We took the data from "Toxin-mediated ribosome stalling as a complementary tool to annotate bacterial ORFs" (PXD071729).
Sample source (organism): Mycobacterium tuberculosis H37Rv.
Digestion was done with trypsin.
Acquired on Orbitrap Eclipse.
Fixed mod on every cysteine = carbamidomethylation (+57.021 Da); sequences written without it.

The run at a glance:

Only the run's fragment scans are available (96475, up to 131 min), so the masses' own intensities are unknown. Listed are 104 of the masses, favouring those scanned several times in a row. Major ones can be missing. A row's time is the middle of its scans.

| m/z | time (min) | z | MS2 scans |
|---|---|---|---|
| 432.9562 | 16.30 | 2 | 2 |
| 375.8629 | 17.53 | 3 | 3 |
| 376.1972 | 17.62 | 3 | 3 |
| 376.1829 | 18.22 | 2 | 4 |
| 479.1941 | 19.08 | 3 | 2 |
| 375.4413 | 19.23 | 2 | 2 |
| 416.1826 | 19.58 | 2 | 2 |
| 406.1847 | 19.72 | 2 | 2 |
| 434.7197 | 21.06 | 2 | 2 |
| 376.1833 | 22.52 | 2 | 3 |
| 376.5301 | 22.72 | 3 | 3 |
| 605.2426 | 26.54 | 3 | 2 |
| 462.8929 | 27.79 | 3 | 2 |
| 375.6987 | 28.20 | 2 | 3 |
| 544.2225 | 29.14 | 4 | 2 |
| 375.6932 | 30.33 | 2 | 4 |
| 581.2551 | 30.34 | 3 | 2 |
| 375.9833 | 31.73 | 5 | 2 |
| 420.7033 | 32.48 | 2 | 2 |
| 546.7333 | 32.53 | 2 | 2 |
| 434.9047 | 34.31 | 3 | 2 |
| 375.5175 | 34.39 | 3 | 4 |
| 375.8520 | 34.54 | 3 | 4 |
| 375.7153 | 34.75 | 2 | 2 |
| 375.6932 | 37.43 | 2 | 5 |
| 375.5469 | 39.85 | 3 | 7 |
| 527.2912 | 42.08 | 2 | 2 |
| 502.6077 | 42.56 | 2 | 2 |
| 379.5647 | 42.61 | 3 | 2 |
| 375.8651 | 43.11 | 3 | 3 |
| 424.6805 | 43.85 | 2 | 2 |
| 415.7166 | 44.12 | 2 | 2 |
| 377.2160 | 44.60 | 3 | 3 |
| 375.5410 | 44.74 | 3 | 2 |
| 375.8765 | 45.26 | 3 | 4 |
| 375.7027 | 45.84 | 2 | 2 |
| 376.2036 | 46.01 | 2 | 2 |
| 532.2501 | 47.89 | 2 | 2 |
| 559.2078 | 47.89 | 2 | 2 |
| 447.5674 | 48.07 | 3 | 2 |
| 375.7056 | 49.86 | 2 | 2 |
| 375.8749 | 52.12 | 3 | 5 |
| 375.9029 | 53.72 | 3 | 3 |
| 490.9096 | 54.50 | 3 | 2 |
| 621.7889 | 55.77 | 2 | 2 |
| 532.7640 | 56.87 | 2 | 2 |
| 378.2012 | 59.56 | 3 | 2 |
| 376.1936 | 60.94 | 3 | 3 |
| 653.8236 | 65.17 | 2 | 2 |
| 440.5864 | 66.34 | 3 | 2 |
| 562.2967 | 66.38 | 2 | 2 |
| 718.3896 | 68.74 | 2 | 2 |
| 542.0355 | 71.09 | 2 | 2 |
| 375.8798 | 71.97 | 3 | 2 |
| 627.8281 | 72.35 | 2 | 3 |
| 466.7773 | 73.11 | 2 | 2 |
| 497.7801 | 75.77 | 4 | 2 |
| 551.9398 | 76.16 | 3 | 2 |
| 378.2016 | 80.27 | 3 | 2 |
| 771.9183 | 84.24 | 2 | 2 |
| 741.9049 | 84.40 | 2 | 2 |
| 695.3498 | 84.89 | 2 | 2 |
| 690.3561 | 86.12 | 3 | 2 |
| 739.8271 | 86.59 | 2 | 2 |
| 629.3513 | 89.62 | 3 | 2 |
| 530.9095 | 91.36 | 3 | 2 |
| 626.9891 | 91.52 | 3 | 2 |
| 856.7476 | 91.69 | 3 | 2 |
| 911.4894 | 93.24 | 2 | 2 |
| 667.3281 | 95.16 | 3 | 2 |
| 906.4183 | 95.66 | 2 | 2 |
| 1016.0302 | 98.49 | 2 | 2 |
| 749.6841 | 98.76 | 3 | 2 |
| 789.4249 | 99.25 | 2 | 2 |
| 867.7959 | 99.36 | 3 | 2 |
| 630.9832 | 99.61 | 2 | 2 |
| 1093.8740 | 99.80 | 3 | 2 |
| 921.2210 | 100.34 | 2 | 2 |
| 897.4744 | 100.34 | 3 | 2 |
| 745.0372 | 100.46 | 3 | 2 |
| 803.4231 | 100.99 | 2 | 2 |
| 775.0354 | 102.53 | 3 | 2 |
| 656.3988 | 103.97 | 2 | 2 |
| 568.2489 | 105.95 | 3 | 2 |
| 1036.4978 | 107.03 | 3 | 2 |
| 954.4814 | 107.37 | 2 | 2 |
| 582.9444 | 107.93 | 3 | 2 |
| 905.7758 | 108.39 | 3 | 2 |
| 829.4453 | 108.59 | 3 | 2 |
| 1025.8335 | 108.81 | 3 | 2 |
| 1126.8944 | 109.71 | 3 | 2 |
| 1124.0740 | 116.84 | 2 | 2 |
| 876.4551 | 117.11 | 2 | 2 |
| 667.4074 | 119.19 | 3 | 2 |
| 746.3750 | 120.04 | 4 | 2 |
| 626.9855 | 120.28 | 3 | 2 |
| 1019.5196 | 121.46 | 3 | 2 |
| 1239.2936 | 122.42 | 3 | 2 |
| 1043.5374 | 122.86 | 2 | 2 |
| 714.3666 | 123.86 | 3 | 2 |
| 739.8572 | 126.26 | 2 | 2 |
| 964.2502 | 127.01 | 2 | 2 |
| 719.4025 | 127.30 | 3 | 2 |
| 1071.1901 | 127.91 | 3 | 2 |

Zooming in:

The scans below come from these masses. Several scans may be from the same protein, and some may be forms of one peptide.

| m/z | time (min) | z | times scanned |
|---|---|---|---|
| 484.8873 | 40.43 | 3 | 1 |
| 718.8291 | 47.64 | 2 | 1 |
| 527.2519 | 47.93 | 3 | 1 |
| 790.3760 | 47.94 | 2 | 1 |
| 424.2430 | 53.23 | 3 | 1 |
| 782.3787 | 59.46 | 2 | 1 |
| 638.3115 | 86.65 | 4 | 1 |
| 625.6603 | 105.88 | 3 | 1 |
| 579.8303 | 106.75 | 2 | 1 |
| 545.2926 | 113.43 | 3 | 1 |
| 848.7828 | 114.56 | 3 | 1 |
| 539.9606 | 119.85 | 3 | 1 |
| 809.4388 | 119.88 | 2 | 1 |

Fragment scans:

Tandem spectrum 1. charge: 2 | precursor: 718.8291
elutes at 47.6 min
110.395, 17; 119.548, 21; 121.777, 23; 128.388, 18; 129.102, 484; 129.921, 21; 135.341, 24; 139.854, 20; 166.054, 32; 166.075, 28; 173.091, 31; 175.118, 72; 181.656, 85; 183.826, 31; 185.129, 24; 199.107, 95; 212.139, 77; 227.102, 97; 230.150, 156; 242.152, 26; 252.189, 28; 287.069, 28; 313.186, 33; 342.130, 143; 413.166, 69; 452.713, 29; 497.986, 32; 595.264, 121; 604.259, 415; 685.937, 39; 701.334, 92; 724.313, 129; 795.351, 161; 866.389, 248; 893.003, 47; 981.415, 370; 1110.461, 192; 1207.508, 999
Peaks accounted for:
- y1, 175.118
- y5, 595.264
- y6, 724.313
- y7, 795.351
- y8, 866.389
- y9, 981.415
- y10, 1110.461
- y11, 1207.508
- y11++, 604.259
- b2, 230.150
- b2-H2O, 212.139
- internal PE-CO, 199.107
- internal PE, 227.102
- internal PED, 342.130
- internal PEDA, 413.166
Best hit: TKPEDAAESMAMR (confidence 0.99)

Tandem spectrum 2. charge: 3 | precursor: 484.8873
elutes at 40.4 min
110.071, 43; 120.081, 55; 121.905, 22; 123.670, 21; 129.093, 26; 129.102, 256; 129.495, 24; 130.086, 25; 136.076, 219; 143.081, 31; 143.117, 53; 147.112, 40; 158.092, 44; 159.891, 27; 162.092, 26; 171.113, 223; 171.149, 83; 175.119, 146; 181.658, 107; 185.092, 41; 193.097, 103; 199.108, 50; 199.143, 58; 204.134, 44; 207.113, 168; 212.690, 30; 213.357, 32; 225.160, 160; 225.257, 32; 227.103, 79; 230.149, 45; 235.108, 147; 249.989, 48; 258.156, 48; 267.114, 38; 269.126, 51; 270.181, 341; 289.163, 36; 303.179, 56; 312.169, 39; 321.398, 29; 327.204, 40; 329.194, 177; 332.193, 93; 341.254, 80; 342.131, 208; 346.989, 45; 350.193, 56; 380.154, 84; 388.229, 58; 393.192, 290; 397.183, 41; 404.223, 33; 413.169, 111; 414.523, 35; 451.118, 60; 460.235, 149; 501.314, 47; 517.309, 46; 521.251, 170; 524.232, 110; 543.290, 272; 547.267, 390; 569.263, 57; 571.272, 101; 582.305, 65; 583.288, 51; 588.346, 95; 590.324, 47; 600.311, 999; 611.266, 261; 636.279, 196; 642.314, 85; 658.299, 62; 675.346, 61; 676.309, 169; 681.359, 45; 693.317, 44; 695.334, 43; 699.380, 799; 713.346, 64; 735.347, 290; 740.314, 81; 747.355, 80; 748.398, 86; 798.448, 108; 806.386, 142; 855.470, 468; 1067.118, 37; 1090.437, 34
Against scan 1, this peptide measures about 16.00 Da heavier. Shared peaks include that scan's b2 and y1. Shifted by that mass: scan 1's y5 to 611.266, y6 to 740.314.
Peaks accounted for:
- y1, 175.119
- y3, 393.192
- y4, 524.232
- y5, 611.266
- y6, 740.314
- y12++, 676.309
- b2, 230.149
- b3, 327.204
- b5, 571.272
- b6, 642.314
- b7, 713.346
- y1-NH3, 158.092
- y2-CH4SO, 258.156
- y3-CH4SO, 329.194
- y4-CH4SO, 460.235
- y5-CH4SO, 547.267
- b7-H2O, 695.334
Best hit: TKPEDAAESMAM(ox)R (confidence 0.85)
Likely interfering peptide: IGVVGPNGAGK (2+, m/z 484.78): y1 147.112, b2 171.113, y2 204.134, b3 270.181, y4 332.193, y6 543.290, y7 600.311, y8 699.380, y9 798.448, y10 855.470

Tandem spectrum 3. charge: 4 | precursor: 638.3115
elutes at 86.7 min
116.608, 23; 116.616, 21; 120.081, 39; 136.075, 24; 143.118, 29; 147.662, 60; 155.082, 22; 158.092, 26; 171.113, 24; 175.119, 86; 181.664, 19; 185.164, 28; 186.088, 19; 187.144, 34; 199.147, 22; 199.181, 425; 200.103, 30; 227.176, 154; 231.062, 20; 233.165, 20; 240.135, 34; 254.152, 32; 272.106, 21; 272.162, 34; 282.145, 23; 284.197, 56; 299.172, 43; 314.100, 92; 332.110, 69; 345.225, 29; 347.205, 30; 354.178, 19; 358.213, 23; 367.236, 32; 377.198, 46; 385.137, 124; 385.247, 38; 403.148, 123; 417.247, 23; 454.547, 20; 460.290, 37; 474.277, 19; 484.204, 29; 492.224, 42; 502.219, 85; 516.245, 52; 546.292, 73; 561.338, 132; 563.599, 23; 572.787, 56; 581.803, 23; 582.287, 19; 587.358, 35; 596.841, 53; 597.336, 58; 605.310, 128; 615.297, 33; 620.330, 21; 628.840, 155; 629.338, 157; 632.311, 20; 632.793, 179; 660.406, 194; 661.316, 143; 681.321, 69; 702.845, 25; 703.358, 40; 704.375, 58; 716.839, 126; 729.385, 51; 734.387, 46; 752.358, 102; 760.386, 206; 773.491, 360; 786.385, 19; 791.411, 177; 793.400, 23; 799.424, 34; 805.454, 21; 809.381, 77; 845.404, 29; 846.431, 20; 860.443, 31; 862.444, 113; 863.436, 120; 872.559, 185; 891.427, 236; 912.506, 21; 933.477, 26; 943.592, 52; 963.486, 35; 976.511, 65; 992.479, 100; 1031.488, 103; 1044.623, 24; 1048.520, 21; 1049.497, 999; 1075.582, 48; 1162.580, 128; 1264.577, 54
Peaks accounted for:
- y1, 175.119
- y3, 377.198
- y4, 492.224
- y5, 605.310
- y6, 704.375
- y7, 791.411
- y8, 862.444
- y9, 933.477
- b2, 171.113
- b12, 1264.577
- b12++, 632.793
- b13++, 681.321
- b13+++, 454.547
- b14++, 716.839
- b15++, 752.358
- b16++, 809.381
- b17+++, 563.599
- y1-NH3, 158.092
- a2, 143.118
Best hit: VAACTHHTTIGDPAANAASVLDMAR (confidence 0.99)
Likely interfering peptide: DDTAVLVTLTAR (2+, m/z 637.85): b2 231.062, b3 332.110, y3 347.205, b4 403.148, y4 460.290, b5 502.219, y5 561.338, b6 615.297, y6 660.406, y7 773.491, y8 872.559, y9 943.592

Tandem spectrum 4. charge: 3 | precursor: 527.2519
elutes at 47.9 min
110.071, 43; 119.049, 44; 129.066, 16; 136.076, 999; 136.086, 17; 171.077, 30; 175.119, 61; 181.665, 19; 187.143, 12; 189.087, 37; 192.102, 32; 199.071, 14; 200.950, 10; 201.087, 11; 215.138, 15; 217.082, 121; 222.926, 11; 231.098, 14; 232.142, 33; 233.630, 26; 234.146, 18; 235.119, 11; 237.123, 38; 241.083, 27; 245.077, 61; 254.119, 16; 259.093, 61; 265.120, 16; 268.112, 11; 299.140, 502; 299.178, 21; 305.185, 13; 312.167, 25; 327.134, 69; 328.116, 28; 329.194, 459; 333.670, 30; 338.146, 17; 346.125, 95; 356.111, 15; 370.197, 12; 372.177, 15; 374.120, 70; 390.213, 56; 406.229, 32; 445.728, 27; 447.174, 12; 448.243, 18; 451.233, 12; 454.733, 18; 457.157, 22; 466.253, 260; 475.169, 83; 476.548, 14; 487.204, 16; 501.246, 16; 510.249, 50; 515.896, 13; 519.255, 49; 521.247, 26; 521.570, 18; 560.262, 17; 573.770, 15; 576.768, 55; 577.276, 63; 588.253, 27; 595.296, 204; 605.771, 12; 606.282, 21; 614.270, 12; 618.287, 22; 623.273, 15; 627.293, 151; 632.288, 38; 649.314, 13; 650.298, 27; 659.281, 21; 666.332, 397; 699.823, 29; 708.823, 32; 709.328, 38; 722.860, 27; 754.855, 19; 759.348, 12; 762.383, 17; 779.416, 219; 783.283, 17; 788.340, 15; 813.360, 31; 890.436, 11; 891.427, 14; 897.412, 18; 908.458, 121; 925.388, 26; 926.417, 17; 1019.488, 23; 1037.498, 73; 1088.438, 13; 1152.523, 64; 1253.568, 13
Peaks accounted for:
- y2, 234.146
- y4, 406.229
- y6, 650.298
- y7, 813.360
- y10++, 605.771
- y13++, 754.855
- b2, 129.066
- y6-H2O, 632.288
- y10-CH4SO++, 573.770
- y13-CH4SO++, 722.860
- p-NH3+++, 521.570
- internal EDT, 346.125
- Imm-H, 110.071
- Imm-Y, 136.076
Best hit: AGQLHM(ox)IYEDTASK (confidence 0.99)
Likely interfering peptide: YYTDEELAEHPGR (3+, m/z 527.24): y1 175.119, y2 232.142, b2 327.134, y3 329.194, y4 466.253, y5 595.296, y6 666.332, y7 779.416, y8 908.458, y9 1037.498, y10 1152.523, y11 1253.568

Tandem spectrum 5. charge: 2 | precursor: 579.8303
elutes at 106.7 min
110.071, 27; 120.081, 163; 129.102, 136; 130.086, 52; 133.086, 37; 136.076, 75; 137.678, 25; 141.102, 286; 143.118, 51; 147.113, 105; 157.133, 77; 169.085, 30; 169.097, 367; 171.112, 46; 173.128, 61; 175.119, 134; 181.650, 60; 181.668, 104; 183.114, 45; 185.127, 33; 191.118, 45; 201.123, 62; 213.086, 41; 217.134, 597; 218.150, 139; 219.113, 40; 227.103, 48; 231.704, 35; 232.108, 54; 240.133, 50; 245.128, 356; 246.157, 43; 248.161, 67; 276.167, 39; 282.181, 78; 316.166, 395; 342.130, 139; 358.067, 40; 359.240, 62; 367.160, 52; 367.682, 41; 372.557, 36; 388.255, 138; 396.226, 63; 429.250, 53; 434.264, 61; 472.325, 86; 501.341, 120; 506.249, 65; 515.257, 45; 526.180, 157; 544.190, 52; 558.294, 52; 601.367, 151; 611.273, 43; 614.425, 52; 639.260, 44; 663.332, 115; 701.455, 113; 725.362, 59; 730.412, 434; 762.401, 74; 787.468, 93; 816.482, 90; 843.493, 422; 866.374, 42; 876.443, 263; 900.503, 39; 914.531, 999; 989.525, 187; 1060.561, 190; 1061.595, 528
Peaks accounted for:
- y1, 175.119
- y2, 246.157
- y3, 359.240
- y4, 472.325
- y5, 601.367
- y6, 730.412
- y7, 843.493
- y8, 914.531
- y9, 1061.595
- b2, 245.128
- b3, 316.166
- b4, 429.250
- b5, 558.294
- a2, 217.134
- internal AL-CO, 157.133
- internal AL, 185.127
- internal FA-CO, 191.118
- internal FA, 219.113
- Imm-F, 120.081
Best hit: PFALEELLAR (confidence 0.99)

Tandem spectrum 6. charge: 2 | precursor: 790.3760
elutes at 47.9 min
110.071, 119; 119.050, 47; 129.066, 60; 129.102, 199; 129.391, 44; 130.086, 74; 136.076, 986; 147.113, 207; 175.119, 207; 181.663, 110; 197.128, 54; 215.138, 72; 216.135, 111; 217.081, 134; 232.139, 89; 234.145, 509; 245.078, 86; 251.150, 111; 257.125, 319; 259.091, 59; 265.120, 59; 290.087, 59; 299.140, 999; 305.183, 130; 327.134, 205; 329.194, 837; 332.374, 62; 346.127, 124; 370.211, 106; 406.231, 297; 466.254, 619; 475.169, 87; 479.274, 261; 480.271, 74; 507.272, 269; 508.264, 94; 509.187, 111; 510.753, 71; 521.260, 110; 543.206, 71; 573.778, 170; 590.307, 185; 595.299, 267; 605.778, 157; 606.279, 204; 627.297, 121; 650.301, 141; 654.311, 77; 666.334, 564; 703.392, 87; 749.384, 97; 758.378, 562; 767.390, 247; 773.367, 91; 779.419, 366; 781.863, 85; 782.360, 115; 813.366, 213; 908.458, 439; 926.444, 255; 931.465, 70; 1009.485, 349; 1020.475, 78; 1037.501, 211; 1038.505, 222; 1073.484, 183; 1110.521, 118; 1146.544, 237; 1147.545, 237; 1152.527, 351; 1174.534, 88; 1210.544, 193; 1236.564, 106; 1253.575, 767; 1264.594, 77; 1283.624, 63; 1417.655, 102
The same neutral mass as scan 4, at another charge and at about the same time. Recurring here: scan 4's b2, y2, y4, y6, y7 and y10++.
Peaks accounted for:
- y1, 147.113
- y2, 234.145
- y3, 305.183
- y4, 406.231
- y5, 521.260
- y6, 650.301
- y7, 813.366
- y8, 926.444
- y9, 1073.484
- y10, 1210.544
- y10++, 605.778
- b2, 129.066
- b3, 257.125
- b4, 370.211
- b5, 507.272
- b6, 654.311
- b7, 767.390
- b10, 1174.534
- y1-H2O, 129.102
- y1-NH3, 130.086
- y2-H2O, 216.135
- y9-CH4SO, 1009.485
- y10-CH4SO, 1146.544
- y10-CH4SO++, 573.778
- b6-CH4SO, 590.307
- b7-CH4SO, 703.392
- b7-H2O, 749.384
- b10-CH4SO, 1110.521
- a5, 479.274
- p-CH4SO++, 758.378
- p-NH3++, 781.863
- internal EDT, 346.127
- internal YEDT, 509.187
- Imm-H, 110.071
- Imm-Y, 136.076
- y10++ 13C, 606.279
- p-NH3++ 13C, 782.360
- y10-CH4SO 13C, 1147.545
Best hit: AGQLHM(ox)IYEDTASK (confidence 0.99)
Likely interfering peptide: YYTDEELAEHPGR (2+, m/z 790.36): y1 175.119, y2 232.139, b2 327.134, y3 329.194, y4 466.254, y5 595.299, y6 666.334, y7 779.419, y8 908.458, y9 1037.501, y10 1152.527, y11 1253.575

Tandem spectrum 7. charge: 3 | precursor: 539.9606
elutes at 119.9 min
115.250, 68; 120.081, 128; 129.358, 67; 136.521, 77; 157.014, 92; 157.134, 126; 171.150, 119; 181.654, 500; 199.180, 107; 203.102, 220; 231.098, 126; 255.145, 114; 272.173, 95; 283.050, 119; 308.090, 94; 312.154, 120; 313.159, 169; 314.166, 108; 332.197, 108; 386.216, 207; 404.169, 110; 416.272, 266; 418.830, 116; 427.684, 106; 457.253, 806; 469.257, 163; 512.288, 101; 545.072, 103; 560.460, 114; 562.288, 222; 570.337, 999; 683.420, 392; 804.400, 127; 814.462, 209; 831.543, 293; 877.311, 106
Peaks accounted for:
- y2, 272.173
- y3, 386.216
- y4, 457.253
- y5, 570.337
- y6, 683.420
- y7, 814.462
- b2, 231.098
- b5, 562.288
- y2-NH3, 255.145
- a2, 203.102
- internal FAL, 332.197
- Imm-F, 120.081
Best hit: TEFALLEMLIANPR (confidence 0.99)

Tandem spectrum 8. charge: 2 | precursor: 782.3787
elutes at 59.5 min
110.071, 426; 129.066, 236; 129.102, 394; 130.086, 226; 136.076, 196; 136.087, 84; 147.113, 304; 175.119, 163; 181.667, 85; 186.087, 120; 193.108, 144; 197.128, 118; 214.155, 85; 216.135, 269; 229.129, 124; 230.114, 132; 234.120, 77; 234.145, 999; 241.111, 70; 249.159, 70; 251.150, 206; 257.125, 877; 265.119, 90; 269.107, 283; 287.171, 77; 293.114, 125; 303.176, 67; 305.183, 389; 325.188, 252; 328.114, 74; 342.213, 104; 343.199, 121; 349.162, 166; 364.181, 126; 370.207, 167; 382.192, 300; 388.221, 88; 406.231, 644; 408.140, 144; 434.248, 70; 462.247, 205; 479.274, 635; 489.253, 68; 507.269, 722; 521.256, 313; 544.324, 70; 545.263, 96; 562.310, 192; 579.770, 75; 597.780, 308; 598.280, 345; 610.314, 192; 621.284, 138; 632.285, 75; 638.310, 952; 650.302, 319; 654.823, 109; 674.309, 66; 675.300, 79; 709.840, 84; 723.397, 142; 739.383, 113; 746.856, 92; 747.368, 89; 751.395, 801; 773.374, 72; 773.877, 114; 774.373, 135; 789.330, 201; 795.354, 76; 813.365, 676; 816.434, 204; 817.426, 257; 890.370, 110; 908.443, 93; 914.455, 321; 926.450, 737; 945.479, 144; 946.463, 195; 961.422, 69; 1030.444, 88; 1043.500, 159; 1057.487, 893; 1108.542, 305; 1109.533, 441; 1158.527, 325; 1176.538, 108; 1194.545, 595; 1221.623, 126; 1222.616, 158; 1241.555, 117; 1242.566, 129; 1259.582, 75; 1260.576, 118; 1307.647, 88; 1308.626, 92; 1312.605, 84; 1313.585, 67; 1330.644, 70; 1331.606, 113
Compared with scan 4, this peptide measures about 15.99 Da lighter. The peaks in common include that scan's b2, y2, y4, y6 and y7. Moved by the same mass, divided by the ion's charge: scan 4's y10++ to 597.780, y13++ to 746.856.
Peaks accounted for:
- y1, 147.113
- y2, 234.145
- y3, 305.183
- y4, 406.231
- y5, 521.256
- y6, 650.302
- y7, 813.365
- y8, 926.450
- y9, 1057.487
- y10, 1194.545
- y10++, 597.780
- y11, 1307.647
- y13++, 746.856
- b2, 129.066
- b3, 257.125
- b4, 370.207
- b5, 507.269
- b6, 638.310
- b7, 751.395
- b8, 914.455
- b9, 1043.500
- b10, 1158.527
- b10++, 579.770
- b11, 1259.582
- y1-H2O, 129.102
- y1-NH3, 130.086
- y2-H2O, 216.135
- y3-H2O, 287.171
- y4-H2O, 388.221
- y6-H2O, 632.285
- y7-H2O, 795.354
- y8-H2O, 908.443
- y10-H2O, 1176.538
- y12-NH3++, 709.840
- b5-H2O, 489.253
- b6-NH3, 621.284
- b11-H2O, 1241.555
- b11-NH3, 1242.566
- b12-H2O, 1312.605
- b12-NH3, 1313.585
- a3, 229.129
- a4, 342.213
- a5, 479.274
- a6, 610.314
- a7, 723.397
- p-H2O++, 773.374
- p-NH3++, 773.877
- internal GQ, 186.087
- internal HM-CO, 241.111
- internal LH, 251.150
- internal YE-CO, 265.119
- internal HM, 269.107
- internal YE, 293.114
- internal LHM, 382.192
- internal YED, 408.140
- Imm-H, 110.071
- Imm-Y, 136.076
- y10++ 13C, 598.280
- p-NH3++ 13C, 774.373
Best hit: AGQLHMIYEDTASK (confidence 0.99)

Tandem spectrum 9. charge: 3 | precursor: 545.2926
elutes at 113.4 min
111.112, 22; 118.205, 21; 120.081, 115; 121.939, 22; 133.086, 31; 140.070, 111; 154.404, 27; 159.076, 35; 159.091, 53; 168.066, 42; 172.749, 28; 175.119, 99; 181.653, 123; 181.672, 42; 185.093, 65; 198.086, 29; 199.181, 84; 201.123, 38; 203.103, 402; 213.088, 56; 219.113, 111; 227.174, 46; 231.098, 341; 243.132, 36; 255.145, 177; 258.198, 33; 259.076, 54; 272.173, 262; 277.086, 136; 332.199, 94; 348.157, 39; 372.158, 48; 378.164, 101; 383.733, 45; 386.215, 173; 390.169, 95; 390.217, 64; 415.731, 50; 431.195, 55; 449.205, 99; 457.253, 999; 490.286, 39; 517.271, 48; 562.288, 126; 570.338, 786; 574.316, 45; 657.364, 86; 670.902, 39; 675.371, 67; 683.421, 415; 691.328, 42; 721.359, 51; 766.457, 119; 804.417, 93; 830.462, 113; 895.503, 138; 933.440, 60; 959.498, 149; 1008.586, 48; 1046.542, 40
Compared with scan 7, the neutral mass is about 16.00 Da heavier. The peaks in common include that scan's b2, b5, y2, y3, y4, y5 and y6. Shifted by that mass: that scan's y7 to 830.462.
Peaks accounted for:
- y1, 175.119
- y2, 272.173
- y3, 386.215
- y4, 457.253
- y5, 570.338
- y6, 683.421
- y7, 830.462
- y7++, 415.731
- y8, 959.498
- b2, 231.098
- b3, 378.164
- b4, 449.205
- b5, 562.288
- b6, 675.371
- b7, 804.417
- y2-NH3, 255.145
- y7-CH4SO, 766.457
- y7-CH4SO++, 383.733
- y8-CH4SO, 895.503
- y9-CH4SO, 1008.586
- b2-H2O, 213.088
- b4-H2O, 431.195
- b6-H2O, 657.364
- b8-H2O, 933.440
- a2, 203.103
- internal LL-CO, 199.181
- internal FA, 219.113
- internal LL, 227.174
- internal EM(ox)-H2O, 259.076
- internal EM(ox), 277.086
- internal FAL, 332.199
- internal EFA, 348.157
- internal LEM(ox)-H2O, 372.158
- internal LEM(ox), 390.169
- Imm-F, 120.081
Best hit: TEFALLEM(ox)LIANPR (confidence 0.99)

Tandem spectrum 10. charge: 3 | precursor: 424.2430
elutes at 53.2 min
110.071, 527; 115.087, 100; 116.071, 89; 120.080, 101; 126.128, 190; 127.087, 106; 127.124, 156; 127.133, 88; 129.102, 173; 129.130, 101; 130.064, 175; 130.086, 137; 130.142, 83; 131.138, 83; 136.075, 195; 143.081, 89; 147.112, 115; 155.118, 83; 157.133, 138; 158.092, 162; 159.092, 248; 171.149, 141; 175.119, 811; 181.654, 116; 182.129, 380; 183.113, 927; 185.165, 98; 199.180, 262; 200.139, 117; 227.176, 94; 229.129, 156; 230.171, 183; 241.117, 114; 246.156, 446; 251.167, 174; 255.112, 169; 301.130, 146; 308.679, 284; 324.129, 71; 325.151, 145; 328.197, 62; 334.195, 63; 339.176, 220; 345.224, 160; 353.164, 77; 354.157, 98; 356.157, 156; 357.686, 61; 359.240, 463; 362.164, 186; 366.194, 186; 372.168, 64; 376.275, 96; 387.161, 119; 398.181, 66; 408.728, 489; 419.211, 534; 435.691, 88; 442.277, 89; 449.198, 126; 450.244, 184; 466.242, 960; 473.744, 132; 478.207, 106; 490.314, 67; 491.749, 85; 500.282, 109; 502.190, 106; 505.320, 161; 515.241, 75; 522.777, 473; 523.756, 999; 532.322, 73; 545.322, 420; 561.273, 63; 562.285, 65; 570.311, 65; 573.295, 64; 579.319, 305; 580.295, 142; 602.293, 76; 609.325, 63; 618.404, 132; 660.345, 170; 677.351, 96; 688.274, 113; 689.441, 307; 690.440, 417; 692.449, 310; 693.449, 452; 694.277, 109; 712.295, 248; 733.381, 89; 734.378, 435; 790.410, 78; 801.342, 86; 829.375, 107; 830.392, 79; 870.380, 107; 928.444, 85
Peaks accounted for:
- y1, 175.119
- y3, 345.224
- y4++, 251.167
- y5++, 308.679
- y6++, 366.194
- y9++, 522.777
- y10++, 579.319
- b2, 227.176
- y1-NH3, 158.092
- y3-NH3, 328.197
- y6-NH3++, 357.686
- y7-NH3, 829.375
- y8-NH3, 928.444
- y10-H2O++, 570.311
- a2, 199.180
Best hit: ILVVDDDRAVR (confidence 0.99)

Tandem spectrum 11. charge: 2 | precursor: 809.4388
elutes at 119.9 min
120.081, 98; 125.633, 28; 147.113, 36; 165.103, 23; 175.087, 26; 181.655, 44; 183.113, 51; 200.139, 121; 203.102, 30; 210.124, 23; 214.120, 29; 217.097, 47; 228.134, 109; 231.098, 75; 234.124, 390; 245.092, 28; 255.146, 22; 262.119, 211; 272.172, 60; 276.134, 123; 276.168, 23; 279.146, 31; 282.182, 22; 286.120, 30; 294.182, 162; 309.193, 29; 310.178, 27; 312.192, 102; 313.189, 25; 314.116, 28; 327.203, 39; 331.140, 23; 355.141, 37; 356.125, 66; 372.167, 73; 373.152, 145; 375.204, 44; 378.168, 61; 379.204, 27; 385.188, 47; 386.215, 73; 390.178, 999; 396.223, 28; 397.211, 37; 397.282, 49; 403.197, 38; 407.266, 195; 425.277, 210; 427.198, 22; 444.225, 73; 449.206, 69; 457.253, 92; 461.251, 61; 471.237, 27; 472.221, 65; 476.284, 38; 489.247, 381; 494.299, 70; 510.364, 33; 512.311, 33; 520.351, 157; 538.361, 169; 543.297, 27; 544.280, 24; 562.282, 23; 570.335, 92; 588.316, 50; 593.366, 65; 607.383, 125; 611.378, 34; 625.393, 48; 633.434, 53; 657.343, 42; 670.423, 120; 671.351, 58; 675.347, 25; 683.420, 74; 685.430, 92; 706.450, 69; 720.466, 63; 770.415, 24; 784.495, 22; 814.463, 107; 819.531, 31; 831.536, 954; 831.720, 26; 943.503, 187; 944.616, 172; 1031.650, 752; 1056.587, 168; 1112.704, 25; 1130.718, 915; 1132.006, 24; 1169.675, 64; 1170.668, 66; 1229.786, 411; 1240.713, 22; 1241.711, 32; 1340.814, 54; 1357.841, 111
Same neutral mass as scan 7, at another charge and at about the same time. The peaks in common include that scan's b2, b5, y2, y3, y4, y5, y6 and y7.
Peaks accounted for:
- y2, 272.172
- y3, 386.215
- y4, 457.253
- y5, 570.335
- y6, 683.420
- y7, 814.463
- y8, 943.503
- y9, 1056.587
- y10, 1169.675
- y11, 1240.713
- b2, 231.098
- b3, 378.168
- b4, 449.206
- b5, 562.282
- y2-NH3, 255.146
- b5-H2O, 544.280
- a2, 203.102
- Imm-F, 120.081
- y10 13C, 1170.668
- y11 13C, 1241.711
Best hit: TEFALLEMLIANPR (confidence 0.90)
Likely interfering peptide: NFQVVSIPTLILFK (2+, m/z 809.98): y1 147.113, b2 262.119, y2 294.182, b3 390.178, y3 407.266, b4 489.247, y4 520.351, b5 588.316, y5 633.434, b6 675.347, y7 831.536, y8 944.616, y9 1031.650, y10 1130.718, y11 1229.786, y12 1357.841

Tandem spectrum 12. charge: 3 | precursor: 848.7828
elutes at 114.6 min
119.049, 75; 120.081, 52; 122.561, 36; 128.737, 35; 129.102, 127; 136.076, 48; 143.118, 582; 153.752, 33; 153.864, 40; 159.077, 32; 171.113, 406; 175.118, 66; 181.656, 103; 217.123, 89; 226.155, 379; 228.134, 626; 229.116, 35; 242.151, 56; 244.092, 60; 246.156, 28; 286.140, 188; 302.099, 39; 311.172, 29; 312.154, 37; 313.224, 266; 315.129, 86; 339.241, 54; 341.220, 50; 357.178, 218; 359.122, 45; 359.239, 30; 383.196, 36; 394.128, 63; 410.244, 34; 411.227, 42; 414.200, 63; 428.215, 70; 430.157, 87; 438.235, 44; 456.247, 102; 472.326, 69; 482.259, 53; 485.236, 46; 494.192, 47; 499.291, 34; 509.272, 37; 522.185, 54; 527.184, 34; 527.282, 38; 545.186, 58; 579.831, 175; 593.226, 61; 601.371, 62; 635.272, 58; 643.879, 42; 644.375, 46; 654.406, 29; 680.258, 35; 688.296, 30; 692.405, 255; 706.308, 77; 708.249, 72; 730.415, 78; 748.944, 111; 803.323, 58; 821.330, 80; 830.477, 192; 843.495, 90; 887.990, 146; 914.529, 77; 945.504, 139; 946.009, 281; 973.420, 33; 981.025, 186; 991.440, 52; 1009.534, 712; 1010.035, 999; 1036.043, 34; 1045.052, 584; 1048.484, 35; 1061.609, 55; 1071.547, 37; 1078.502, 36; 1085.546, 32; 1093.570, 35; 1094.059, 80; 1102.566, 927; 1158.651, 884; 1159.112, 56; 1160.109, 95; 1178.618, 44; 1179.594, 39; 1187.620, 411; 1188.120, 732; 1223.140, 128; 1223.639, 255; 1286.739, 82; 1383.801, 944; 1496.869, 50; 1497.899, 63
Relative to scan 5, the neutral mass is about 1385.68 Da heavier. Recurring here: that scan's y2, y3, y4, y5, y6, y7, y8 and y9.
Peaks accounted for:
- y1, 175.118
- y2, 246.156
- y3, 359.239
- y4, 472.326
- y5, 601.371
- y6, 730.415
- y7, 843.495
- y8, 914.529
- y9, 1061.609
- y10, 1158.651
- y10++, 579.831
- y11, 1286.739
- y11++, 643.879
- y12, 1383.801
- y12++, 692.405
- y13, 1496.869
- y13++, 748.944
- y14++, 830.477
- y15++, 887.990
- y16++, 945.504
- y17++, 981.025
- y18++, 1009.534
- y19++, 1045.052
- y20++, 1102.566
- y21++, 1159.112
- y22++, 1187.620
- y23++, 1223.140
- b2, 171.113
- b3, 228.134
- b4, 341.220
- b5, 456.247
- b6, 527.282
- b21++, 1093.570
- y19-H2O++, 1036.043
- y20-NH3++, 1094.059
- y22-H2O++, 1178.618
- b5-H2O, 438.235
- b6-H2O, 509.272
- a2, 143.118
- a4, 313.224
- a6, 499.291
- internal PK, 226.155
- internal LD, 229.116
- internal AGL, 242.151
- internal DAG, 244.092
- internal GLD, 286.140
- internal ADD, 302.099
- internal DAGA, 315.129
- internal LPK, 339.241
- internal AGLD, 357.178
- internal GADD, 359.122
- internal DDY, 394.128
- Imm-F, 120.081
- Imm-Y, 136.076
- y11++ 13C, 644.375
- y16++ 13C, 946.009
- y18++ 13C, 1010.035
- y22++ 13C, 1188.120
- y23++ 13C, 1223.639
Best hit: VAGLDAGADDYLPKPFALEELLAR (confidence 0.99)

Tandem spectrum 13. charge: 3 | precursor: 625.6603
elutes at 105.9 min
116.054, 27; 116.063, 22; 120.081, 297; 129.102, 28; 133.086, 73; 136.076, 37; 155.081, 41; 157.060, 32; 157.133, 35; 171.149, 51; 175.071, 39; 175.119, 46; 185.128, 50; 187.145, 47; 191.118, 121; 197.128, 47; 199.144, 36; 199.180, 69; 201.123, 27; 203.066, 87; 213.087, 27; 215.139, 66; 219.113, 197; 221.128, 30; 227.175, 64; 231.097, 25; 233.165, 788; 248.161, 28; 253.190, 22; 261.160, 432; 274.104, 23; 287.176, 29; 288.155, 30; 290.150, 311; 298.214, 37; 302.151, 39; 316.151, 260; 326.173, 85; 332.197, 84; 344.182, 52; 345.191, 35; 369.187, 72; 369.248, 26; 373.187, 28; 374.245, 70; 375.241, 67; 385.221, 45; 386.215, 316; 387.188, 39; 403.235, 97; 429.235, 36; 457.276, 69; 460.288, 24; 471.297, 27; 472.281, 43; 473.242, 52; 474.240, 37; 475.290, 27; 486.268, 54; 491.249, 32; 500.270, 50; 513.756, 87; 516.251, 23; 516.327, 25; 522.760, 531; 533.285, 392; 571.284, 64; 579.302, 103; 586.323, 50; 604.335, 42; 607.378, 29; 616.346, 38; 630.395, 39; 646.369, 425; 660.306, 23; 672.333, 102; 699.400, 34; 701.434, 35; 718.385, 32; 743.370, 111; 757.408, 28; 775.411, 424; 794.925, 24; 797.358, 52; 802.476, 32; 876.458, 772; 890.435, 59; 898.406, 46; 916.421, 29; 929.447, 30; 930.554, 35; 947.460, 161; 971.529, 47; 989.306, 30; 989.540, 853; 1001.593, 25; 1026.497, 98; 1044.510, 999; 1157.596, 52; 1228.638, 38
Peaks accounted for:
- y2, 248.161
- y3, 385.221
- y5, 571.284
- y6, 672.333
- y7, 743.370
- y8, 890.435
- y9, 947.460
- y10, 1044.510
- y10++, 522.760
- y11, 1157.596
- y11++, 579.302
- y12, 1228.638
- b2, 203.066
- b3, 316.151
- b4, 429.235
- b5, 500.270
- b7, 718.385
- y1-H2O, 129.102
- y9-H2O, 929.447
- y10-H2O, 1026.497
- y10-H2O++, 513.756
- a2, 175.071
- a3, 288.155
- internal AFA, 290.150
- internal ILA, 298.214
- internal PGF, 302.151
- internal LAF, 332.197
- internal PGFA, 373.187
- internal LAFA, 403.235
- Imm-F, 120.081
Best hit: SDILAFALPGFATGEHTK (confidence 0.99)
Likely interfering peptide: FILTEIFPGGR (2+, m/z 625.35): y1 175.119, b2 261.160, b3 374.245, y4 386.215, b4 475.290, y5 533.285, b5 604.335, y6 646.369, y7 775.411, y8 876.458, y9 989.540

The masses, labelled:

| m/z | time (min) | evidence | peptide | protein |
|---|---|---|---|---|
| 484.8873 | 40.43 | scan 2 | TKPEDAAESMAM(ox)R | mprA |
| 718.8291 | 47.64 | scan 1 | TKPEDAAESMAMR | mprA |
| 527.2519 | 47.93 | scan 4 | AGQLHM(ox)IYEDTASK | esxC |
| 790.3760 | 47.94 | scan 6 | AGQLHM(ox)IYEDTASK | esxC |
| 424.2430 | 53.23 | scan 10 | ILVVDDDRAVR | mprA |
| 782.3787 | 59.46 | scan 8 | AGQLHMIYEDTASK | esxC |
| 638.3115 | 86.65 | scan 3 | VAACTHHTTIGDPAANAASVLDMAR | nadE |
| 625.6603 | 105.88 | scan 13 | SDILAFALPGFATGEHTK | nadE |
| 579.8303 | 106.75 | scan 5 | PFALEELLAR | mprA |
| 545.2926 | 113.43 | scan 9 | TEFALLEM(ox)LIANPR | mprA |
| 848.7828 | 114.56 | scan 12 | VAGLDAGADDYLPKPFALEELLAR | mprA |
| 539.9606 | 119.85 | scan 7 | TEFALLEMLIANPR | mprA |
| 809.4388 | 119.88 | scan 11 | TEFALLEMLIANPR | mprA |

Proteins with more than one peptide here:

- Scans 1, 2, 5, 7, 9, 10, 11 and 12: 5 peptides of Response regulator MprA (mprA, P9WGM9). These scans cover residues 5-15, 90-113, 121-133 and 158-171 of its 230 residues.
- Scans 3 and 13: 2 peptides of Glutamine-dependent NAD(+) synthetase (nadE, P9WJJ3). These scans cover residues 14-38 and 392-409 of its 679 residues.